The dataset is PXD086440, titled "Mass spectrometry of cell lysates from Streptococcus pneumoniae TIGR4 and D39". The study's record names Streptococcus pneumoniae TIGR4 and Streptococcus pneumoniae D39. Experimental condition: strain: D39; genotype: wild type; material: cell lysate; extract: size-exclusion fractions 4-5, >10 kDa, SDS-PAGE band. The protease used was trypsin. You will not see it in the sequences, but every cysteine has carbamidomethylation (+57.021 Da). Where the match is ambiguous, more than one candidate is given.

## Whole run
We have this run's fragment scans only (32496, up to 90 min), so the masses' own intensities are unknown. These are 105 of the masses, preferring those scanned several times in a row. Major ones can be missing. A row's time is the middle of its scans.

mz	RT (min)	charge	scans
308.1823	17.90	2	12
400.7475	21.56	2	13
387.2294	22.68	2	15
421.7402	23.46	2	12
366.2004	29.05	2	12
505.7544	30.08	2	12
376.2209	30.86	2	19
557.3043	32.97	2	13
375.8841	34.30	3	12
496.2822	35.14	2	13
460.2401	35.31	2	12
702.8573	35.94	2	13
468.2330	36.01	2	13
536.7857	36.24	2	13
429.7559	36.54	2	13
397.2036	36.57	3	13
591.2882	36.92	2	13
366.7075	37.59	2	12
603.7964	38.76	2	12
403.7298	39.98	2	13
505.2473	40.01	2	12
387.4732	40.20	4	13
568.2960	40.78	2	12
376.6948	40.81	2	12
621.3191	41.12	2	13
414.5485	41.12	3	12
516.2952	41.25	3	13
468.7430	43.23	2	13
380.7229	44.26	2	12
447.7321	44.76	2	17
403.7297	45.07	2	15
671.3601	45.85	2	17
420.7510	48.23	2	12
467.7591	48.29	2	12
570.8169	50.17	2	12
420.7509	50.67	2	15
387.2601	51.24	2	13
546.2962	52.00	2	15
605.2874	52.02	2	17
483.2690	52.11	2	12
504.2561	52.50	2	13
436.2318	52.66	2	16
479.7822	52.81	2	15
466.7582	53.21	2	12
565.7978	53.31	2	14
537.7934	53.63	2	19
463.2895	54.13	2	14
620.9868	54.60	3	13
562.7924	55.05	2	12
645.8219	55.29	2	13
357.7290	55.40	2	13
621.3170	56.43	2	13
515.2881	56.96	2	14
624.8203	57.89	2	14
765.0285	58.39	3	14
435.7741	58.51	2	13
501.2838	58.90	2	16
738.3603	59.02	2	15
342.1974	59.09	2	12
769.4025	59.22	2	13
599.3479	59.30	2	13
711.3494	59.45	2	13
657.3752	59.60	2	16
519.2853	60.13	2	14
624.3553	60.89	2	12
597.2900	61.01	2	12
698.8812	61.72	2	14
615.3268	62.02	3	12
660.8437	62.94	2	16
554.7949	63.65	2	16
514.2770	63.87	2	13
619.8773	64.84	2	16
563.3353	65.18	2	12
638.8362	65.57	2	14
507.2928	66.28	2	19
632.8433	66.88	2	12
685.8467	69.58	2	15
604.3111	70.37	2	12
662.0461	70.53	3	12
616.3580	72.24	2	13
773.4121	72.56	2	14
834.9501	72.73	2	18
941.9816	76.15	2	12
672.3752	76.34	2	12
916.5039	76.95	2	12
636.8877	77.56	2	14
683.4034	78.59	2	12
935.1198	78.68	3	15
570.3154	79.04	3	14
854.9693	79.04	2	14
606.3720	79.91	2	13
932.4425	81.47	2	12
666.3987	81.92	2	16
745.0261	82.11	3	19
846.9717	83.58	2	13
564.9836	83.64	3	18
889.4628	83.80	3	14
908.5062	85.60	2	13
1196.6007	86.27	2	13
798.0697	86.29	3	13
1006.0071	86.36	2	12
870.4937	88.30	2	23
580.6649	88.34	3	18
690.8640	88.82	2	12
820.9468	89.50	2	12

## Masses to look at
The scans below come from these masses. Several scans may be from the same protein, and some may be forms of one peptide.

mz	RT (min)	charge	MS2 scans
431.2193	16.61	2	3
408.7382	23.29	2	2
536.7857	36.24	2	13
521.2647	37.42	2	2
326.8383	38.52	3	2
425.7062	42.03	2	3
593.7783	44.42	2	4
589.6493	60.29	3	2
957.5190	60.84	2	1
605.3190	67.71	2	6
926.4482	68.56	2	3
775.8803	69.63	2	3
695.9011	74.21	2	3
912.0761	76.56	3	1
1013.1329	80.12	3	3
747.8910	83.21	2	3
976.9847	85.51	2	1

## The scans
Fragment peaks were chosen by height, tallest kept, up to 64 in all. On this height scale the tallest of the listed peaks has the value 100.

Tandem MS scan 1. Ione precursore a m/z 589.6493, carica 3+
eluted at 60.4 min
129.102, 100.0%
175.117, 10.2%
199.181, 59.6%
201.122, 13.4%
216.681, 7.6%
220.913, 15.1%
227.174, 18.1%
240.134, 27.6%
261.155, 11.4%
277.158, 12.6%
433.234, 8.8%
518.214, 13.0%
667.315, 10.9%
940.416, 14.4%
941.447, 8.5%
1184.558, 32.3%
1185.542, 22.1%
ID: LIVEKPFGTDYATANK (prob. 90%)
Annotated peaks:
mz,ion
261.155,y2
433.234,y4
1184.558,y11
227.174,b2
129.102,y1-H2O
199.181,a2

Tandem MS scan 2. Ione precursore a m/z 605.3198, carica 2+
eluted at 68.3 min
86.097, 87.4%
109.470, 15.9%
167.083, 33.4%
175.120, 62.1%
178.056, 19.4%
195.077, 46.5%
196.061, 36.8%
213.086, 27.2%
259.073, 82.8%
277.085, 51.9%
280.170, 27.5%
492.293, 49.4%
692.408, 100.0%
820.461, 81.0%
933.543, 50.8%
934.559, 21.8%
ID: EM[+15.9949]IQSIFAVR (prob. 99%)
Annotated peaks:
mz,ion
175.120,y1
492.293,y4
692.408,y6
820.461,y7
933.543,y8
277.085,b2
213.086,b2-CH4SO
259.073,b2-H2O
86.097,imm. L/I

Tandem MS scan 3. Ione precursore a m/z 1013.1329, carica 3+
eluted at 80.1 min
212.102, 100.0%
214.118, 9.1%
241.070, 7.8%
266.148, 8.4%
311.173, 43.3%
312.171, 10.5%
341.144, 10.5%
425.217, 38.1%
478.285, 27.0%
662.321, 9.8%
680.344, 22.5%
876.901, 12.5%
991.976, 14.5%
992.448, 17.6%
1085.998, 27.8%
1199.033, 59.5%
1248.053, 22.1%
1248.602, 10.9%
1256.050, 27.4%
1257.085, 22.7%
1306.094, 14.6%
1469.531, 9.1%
ID: SEPNVNPESTTETFTSGAFFVDSDRFR (prob. 60%); alternatively none of these (prob. 40%)
Annotated peaks:
mz,ion
478.285,y3
680.344,y5
876.901,y15²⁺
991.976,y17²⁺
1085.998,y19²⁺
1199.033,y21²⁺
1256.050,y22²⁺
662.321,y5-H2O
341.144,internal EPN

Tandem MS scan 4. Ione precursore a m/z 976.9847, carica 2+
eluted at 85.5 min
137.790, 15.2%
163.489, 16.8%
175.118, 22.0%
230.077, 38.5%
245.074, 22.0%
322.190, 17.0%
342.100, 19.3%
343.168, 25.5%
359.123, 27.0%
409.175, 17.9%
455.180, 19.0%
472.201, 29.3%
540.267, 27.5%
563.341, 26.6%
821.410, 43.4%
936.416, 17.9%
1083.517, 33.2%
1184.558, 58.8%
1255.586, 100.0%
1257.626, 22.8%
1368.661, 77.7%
ID: LNDELLATFDEEQIFR (prob. 99%)
Annotated peaks:
mz,ion
175.118,y1
322.190,y2
563.341,y4
821.410,y6
1083.517,y8
1184.558,y9
1255.586,y10
1368.661,y11
343.168,b3
472.201,b4
455.180,b4-NH3
230.077,internal ND
245.074,internal DE

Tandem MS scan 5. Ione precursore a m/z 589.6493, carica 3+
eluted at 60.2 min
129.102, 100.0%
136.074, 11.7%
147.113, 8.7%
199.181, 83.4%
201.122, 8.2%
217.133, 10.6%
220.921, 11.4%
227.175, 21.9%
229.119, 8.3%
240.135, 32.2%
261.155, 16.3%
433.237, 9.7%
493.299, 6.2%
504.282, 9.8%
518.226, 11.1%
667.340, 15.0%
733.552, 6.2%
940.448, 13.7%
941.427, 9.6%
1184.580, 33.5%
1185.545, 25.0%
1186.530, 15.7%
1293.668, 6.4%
Same precursor as scan 1 and at about the same time. Recurring here: scan 1's b2, y2, y4 and y11.
ID: LIVEKPFGTDYATANK (prob. 99%)
Annotated peaks:
mz,ion
147.113,y1
261.155,y2
433.237,y4
504.282,y5
667.340,y6
940.448,y9
1184.580,y11
227.175,b2
493.299,b9²⁺
129.102,y1-H2O
199.181,a2
201.122,internal VE-CO
229.119,internal VE
518.226,internal PFGTD
136.074,imm. Y

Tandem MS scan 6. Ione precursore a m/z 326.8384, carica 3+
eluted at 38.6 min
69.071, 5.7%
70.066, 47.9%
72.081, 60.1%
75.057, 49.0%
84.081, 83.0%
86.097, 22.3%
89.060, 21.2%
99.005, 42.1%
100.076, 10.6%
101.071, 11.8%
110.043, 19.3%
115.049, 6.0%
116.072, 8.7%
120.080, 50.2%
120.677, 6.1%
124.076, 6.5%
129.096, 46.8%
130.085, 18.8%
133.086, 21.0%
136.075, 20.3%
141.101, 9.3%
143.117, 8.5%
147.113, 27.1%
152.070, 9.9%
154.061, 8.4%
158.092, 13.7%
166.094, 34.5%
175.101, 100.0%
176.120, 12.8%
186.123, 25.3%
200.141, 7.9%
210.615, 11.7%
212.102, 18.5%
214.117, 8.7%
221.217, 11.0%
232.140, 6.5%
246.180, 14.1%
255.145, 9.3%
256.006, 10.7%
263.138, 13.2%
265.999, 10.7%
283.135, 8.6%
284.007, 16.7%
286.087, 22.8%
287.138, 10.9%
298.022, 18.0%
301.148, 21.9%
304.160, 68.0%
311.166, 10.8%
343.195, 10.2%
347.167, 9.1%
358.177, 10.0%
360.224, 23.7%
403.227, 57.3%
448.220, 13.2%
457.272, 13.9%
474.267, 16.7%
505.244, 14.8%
ID: KGDFGAVER (prob. 99%)
Annotated peaks:
mz,ion
304.160,y2
403.227,y3
474.267,y4
186.123,b2
301.148,b3
448.220,b4
505.244,b5
158.092,y1-NH3
287.138,y2-NH3
283.135,b3-H2O
72.081,imm. V
84.081,imm. K-NH3
120.080,imm. F

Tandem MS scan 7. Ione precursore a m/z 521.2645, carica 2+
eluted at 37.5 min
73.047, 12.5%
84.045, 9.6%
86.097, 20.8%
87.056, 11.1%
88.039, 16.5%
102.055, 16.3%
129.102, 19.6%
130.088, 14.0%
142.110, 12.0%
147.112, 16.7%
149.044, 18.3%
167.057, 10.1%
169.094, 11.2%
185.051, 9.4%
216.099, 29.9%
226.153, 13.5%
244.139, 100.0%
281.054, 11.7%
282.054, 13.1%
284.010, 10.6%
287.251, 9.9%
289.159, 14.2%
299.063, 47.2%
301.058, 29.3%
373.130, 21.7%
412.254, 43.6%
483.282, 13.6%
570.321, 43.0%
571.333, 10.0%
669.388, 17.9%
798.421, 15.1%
ID: NEEVSAPAPK (prob. 99%)
Annotated peaks:
mz,ion
147.112,y1
412.254,y4
483.282,y5
570.321,y6
669.388,y7
798.421,y8
373.130,b3
129.102,y1-H2O
130.088,y1-NH3
226.153,y2-H2O
87.056,a1
216.099,a2
84.045,imm. E-H2O
102.055,imm. E

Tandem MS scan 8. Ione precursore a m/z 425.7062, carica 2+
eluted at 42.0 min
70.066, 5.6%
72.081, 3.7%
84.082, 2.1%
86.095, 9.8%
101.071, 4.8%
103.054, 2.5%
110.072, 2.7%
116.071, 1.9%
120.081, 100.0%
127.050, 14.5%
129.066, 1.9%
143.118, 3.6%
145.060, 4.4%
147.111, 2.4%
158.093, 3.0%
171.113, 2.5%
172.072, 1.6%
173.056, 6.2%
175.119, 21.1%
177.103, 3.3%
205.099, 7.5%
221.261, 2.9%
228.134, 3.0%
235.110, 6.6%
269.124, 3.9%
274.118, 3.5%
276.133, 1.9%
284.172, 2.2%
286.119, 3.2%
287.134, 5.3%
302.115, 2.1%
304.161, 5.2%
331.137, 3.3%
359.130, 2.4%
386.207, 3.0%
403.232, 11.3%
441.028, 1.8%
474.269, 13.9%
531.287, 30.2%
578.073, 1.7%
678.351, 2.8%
Compared with scan 6, the neutral mass is about 128.10 Da lighter. The peaks in common include scan 6's y2, y3 and y4. Shifted by that mass: that scan's b3 to 173.056 (b2 here).
ID: GDFGAVER (prob. 99%)
Annotated peaks:
mz,ion
175.119,y1
304.161,y2
403.232,y3
474.269,y4
531.287,y5
678.351,y6
173.056,b2
158.093,y1-NH3
287.134,y2-NH3
386.207,y3-NH3
302.115,b3-H2O
359.130,b4-H2O
145.060,a2
101.071,internal GA-CO
129.066,internal GA
143.118,internal AV-CO
171.113,internal AV
228.134,internal GAV
276.133,internal FGA
72.081,imm. V
120.081,imm. F

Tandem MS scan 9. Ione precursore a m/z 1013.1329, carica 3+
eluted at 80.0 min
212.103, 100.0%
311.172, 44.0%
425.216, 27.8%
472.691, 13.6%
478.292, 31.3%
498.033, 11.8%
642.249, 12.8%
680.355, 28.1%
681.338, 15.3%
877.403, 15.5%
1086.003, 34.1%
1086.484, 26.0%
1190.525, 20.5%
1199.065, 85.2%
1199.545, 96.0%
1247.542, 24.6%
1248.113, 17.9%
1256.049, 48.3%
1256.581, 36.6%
ID: SEPNVNPESTTETFTSGAFFVDSDRFR (prob. 60%); alternatively none of these (prob. 40%)
Annotated peaks:
mz,ion
478.292,y3
680.355,y5
1086.003,y19²⁺
1199.065,y21²⁺
877.403,y7-NH3
1190.525,y21-NH3²⁺
1247.542,y22-NH3²⁺
311.172,internal PNV
425.216,internal PNVN

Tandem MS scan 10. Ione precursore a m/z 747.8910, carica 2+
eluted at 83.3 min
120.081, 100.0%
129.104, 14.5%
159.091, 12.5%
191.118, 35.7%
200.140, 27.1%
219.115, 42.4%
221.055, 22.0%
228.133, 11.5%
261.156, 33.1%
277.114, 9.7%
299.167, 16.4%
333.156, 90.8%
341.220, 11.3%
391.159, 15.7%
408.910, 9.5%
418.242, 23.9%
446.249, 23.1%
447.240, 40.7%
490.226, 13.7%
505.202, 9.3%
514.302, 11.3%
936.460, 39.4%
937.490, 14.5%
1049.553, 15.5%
ID: FANLIFENVWNK (prob. 99%)
Annotated peaks:
mz,ion
261.156,y2
447.240,y3
936.460,y7
1049.553,y8
219.115,b2
333.156,b3
446.249,b4
129.104,y1-H2O
191.118,a2
200.140,internal NL-CO
228.133,internal NL
341.220,internal NLI
120.081,imm. F
159.091,imm. W

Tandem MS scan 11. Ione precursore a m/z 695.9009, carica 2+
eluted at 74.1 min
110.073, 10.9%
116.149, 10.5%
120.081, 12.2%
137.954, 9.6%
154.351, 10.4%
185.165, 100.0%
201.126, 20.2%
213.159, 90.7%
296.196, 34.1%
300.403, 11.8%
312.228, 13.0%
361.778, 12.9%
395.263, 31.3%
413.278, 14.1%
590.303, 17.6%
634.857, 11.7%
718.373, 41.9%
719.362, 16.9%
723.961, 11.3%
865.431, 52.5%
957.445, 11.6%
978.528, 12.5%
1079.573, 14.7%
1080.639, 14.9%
ID: VIVTIFGASGDLAK (prob. 90%)
Annotated peaks:
mz,ion
718.373,y8
865.431,y9
978.528,y10
1079.573,y11
213.159,b2
312.228,b3
413.278,b4
201.126,y2-NH3
395.263,b4-H2O
185.165,a2
120.081,imm. F

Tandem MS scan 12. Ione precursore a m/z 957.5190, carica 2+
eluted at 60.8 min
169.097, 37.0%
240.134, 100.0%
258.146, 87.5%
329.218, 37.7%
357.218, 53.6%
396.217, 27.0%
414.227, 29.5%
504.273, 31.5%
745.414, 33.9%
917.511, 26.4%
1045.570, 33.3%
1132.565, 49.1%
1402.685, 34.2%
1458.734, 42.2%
ID: VSAVVGPATSGATAAAVANATK (prob. 90%)
Annotated peaks:
mz,ion
504.273,y5
745.414,y8
917.511,y10
1045.570,y12
1458.734,y17
258.146,b3
357.218,b4
169.097,b2-H2O
240.134,b3-H2O
329.218,a4

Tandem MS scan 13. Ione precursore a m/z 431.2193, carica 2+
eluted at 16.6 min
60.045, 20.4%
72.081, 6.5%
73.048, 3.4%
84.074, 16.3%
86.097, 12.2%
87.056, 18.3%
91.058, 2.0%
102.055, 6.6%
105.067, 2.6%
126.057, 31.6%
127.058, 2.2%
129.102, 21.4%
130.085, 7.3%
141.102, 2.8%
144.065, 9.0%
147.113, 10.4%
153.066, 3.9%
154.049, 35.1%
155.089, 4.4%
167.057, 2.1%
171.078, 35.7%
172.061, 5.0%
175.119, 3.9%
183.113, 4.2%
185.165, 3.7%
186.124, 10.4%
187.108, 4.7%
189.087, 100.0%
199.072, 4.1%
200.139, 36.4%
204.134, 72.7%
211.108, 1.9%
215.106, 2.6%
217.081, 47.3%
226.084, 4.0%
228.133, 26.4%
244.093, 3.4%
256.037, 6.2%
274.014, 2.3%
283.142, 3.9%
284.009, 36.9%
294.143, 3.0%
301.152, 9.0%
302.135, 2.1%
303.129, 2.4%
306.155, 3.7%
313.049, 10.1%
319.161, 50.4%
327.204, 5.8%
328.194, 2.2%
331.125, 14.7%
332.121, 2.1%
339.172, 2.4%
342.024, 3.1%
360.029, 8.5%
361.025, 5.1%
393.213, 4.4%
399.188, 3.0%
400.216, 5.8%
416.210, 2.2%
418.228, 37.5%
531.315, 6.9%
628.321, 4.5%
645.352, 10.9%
ID: SENIVDGK (prob. 99%)
Annotated peaks:
mz,ion
147.113,y1
204.134,y2
319.161,y3
418.228,y4
531.315,y5
645.352,y6
217.081,b2
331.125,b3
129.102,y1-H2O
130.085,y1-NH3
186.124,y2-H2O
187.108,y2-NH3
301.152,y3-H2O
302.135,y3-NH3
400.216,y4-H2O
199.072,b2-H2O
60.045,a1
189.087,a2
303.129,a3
200.139,internal NI-CO
226.084,internal EN-H2O
228.133,internal NI
244.093,internal EN
327.204,internal NIV
72.081,imm. V
86.097,imm. L/I
87.056,imm. N
102.055,imm. E

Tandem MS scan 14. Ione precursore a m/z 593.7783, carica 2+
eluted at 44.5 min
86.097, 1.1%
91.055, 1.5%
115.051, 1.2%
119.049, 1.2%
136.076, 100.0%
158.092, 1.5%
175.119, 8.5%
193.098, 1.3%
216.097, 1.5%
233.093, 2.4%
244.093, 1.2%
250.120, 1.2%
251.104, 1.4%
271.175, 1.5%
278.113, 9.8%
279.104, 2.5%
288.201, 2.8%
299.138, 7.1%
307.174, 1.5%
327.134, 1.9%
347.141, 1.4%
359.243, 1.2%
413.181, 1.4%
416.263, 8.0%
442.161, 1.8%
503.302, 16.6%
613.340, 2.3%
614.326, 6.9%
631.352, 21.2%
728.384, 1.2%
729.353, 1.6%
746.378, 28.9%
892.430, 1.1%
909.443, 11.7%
ID: GGYYDQSGALR (prob. 99%)
Annotated peaks:
mz,ion
175.119,y1
288.201,y2
359.243,y3
416.263,y4
631.352,y6
746.378,y7
909.443,y8
115.051,b2
278.113,b3
158.092,y1-NH3
271.175,y2-NH3
613.340,y6-H2O
614.326,y6-NH3
307.174,y6-H2O²⁺
729.353,y7-NH3
250.120,a3
216.097,internal QS
244.093,internal DQ
299.138,internal YY-CO
327.134,internal YY
442.161,internal YYD
86.097,imm. L/I
136.076,imm. Y

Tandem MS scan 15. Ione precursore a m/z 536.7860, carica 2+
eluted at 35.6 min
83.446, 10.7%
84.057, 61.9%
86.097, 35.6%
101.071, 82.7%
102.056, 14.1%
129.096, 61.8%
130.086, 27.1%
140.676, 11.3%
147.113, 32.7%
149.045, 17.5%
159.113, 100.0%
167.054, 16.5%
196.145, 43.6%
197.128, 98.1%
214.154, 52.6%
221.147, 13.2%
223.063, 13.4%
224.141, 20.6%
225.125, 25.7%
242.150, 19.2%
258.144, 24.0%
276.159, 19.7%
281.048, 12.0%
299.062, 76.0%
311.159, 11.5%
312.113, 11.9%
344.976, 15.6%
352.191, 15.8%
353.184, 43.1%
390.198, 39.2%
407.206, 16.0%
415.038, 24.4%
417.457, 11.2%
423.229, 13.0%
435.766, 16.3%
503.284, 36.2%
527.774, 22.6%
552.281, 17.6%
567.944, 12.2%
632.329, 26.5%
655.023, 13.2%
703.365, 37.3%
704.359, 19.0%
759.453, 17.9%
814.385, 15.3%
ID: QLQAELNEK (prob. 99%)
Annotated peaks:
mz,ion
147.113,y1
276.159,y2
390.198,y3
503.284,y4
632.329,y5
703.365,y6
352.191,y6²⁺
242.150,b2
130.086,y1-NH3
258.144,y2-H2O
814.385,y7-NH3
407.206,y7-H2O²⁺
224.141,b2-H2O
225.125,b2-NH3
353.184,b3-NH3
423.229,b4-H2O
552.281,b5-H2O
101.071,a1
214.154,a2
527.774,parent-H2O²⁺
86.097,imm. L/I
102.056,imm. E

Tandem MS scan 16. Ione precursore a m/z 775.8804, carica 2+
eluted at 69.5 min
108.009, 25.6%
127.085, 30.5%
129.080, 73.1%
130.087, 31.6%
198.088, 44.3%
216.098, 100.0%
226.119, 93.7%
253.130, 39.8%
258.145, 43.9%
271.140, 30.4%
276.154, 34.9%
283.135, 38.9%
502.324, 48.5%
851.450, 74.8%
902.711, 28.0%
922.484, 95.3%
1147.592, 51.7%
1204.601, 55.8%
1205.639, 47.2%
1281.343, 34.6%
ID: AGSMGPQASFDLLEK (prob. 99%)
Annotated peaks:
mz,ion
276.154,y2
502.324,y4
851.450,y7
922.484,y8
1147.592,y10
1204.601,y11
216.098,b3
130.087,y1-NH3
258.145,y2-H2O
198.088,b3-H2O
226.119,internal PQ

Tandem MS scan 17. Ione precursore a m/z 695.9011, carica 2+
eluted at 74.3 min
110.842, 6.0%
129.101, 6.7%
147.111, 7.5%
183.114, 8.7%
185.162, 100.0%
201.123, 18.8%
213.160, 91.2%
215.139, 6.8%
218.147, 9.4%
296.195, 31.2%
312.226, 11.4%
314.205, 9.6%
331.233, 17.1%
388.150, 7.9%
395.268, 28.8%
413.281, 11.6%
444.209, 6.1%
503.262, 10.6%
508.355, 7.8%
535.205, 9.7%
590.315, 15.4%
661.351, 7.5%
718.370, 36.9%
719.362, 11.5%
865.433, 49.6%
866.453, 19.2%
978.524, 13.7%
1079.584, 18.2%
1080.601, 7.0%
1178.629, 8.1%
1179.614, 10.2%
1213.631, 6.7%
Same precursor as scan 11 and at about the same time. Shared peaks include that scan's b2, b3, b4, y8, y9, y10 and y11.
ID: VIVTIFGASGDLAK (prob. 99%)
Annotated peaks:
mz,ion
147.111,y1
218.147,y2
331.233,y3
590.315,y6
661.351,y7
718.370,y8
865.433,y9
978.524,y10
1079.584,y11
1178.629,y12
213.160,b2
312.226,b3
413.281,b4
129.101,y1-H2O
201.123,y2-NH3
314.205,y3-NH3
395.268,b4-H2O
508.355,b5-H2O
185.162,a2
215.139,internal TI

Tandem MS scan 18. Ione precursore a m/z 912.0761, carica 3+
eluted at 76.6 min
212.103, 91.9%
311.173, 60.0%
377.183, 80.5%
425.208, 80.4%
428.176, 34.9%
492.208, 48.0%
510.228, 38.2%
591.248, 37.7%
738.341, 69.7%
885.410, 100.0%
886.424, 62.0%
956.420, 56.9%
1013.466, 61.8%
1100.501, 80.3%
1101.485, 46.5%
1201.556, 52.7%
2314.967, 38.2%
ID: SEPNVNPESTTETFTSGAFFVDSDR (prob. 90%)
Annotated peaks:
mz,ion
377.183,y3
492.208,y4
885.410,y7
1013.466,y9
1100.501,y10
1201.556,y11
428.176,b4
738.341,b7
510.228,b5-NH3
212.103,internal PN
311.173,internal PNV

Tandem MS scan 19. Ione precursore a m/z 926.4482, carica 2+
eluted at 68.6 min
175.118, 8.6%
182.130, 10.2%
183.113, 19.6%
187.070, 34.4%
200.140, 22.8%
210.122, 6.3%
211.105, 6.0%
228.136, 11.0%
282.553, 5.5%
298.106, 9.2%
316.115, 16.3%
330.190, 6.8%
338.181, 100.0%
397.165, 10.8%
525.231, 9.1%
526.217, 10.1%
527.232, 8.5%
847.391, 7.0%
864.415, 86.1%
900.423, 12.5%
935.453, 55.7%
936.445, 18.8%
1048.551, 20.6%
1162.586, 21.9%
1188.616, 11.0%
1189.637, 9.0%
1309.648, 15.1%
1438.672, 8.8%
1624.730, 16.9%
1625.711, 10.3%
ID: QVGEEFNLAPNSLDYR (prob. 99%)
Annotated peaks:
mz,ion
175.118,y1
338.181,y2
864.415,y7
935.453,y8
1048.551,y9
1162.586,y10
1309.648,y11
1438.672,y12
1624.730,y14
228.136,b2
847.391,y7-NH3
210.122,b2-H2O
211.105,b2-NH3
397.165,b4-NH3
525.231,b5-H2O
526.217,b5-NH3
900.423,b8-NH3
200.140,a2
187.070,internal GE
316.115,internal GEE

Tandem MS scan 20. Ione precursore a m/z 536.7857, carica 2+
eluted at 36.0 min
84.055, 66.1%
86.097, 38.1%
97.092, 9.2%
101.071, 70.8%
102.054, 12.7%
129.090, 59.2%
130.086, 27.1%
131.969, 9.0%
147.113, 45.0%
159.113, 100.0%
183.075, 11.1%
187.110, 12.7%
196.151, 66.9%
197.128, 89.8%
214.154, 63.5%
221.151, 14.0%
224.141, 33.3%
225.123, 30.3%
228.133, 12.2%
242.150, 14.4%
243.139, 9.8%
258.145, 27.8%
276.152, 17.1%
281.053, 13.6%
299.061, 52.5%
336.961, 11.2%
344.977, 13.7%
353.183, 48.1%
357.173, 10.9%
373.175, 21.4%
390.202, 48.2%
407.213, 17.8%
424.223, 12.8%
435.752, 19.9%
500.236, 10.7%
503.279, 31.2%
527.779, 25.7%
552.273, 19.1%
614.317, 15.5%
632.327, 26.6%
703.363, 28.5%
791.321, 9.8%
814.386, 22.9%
Same precursor as scan 15 and at about the same time. Shared peaks include scan 15's b2, y1, y2, y3, y4, y5 and y6.
ID: QLQAELNEK (prob. 99%)
Annotated peaks:
mz,ion
147.113,y1
276.152,y2
390.202,y3
503.279,y4
632.327,y5
703.363,y6
242.150,b2
130.086,y1-NH3
258.145,y2-H2O
373.175,y3-NH3
243.139,y4-H2O²⁺
614.317,y5-H2O
814.386,y7-NH3
407.213,y7-H2O²⁺
224.141,b2-H2O
225.123,b2-NH3
353.183,b3-NH3
424.223,b4-NH3
552.273,b5-H2O
101.071,a1
214.154,a2
527.779,parent-H2O²⁺
228.133,internal LN
86.097,imm. L/I
102.054,imm. E

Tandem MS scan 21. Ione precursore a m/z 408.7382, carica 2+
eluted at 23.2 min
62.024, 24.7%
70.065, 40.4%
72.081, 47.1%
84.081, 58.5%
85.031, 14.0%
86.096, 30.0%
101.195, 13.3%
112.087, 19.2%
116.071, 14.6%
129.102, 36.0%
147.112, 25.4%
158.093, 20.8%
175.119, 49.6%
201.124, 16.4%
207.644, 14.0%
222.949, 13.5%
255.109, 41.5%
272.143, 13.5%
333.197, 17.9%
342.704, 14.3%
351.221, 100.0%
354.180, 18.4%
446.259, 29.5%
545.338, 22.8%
ID: no confident match

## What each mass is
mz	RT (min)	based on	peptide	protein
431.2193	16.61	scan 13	SENIVDGK	zwf
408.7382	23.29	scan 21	no label	-
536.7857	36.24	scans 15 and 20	QLQAELNEK	zwf
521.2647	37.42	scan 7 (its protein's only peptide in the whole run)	NEEVSAPAPK	Cystathionine gamma-synthase (A0A0H2ZMG8) (rests on one peptide)
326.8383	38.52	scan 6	KGDFGAVER	manM
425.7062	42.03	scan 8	GDFGAVER	manM
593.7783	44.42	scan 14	GGYYDQSGALR	zwf
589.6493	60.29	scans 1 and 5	LIVEKPFGTDYATANK	a variant or close relative of zwf
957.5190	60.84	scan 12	VSAVVGPATSGATAAAVANATK	livJ
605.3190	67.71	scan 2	EM[+15.9949]IQSIFAVR	zwf
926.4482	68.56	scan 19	QVGEEFNLAPNSLDYR	zwf
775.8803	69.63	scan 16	AGSMGPQASFDLLEK	zwf
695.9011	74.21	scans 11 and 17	VIVTIFGASGDLAK	zwf
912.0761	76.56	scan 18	SEPNVNPESTTETFTSGAFFVDSDR	zwf
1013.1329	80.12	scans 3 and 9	SEPNVNPESTTETFTSGAFFVDSDRFR (uncertain)	zwf, if the peptide is right
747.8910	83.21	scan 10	FANLIFENVWNK	zwf
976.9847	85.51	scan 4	LNDELLATFDEEQIFR	zwf

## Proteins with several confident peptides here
- Scans 1, 2, 4, 5, 10, 11, 13, 14, 15, 16, 17, 18, 19 and 20: 11 peptides of Glucose-6-phosphate 1-dehydrogenase (zwf, O54537) or of its close relatives. Scans 3 and 9 may belong here too.
- Scans 6 and 8: 2 peptides of PTS system, mannose-specific IIC component (manM, A0A0H2ZNJ8). These scans cover residues 132-140 of its 267 residues.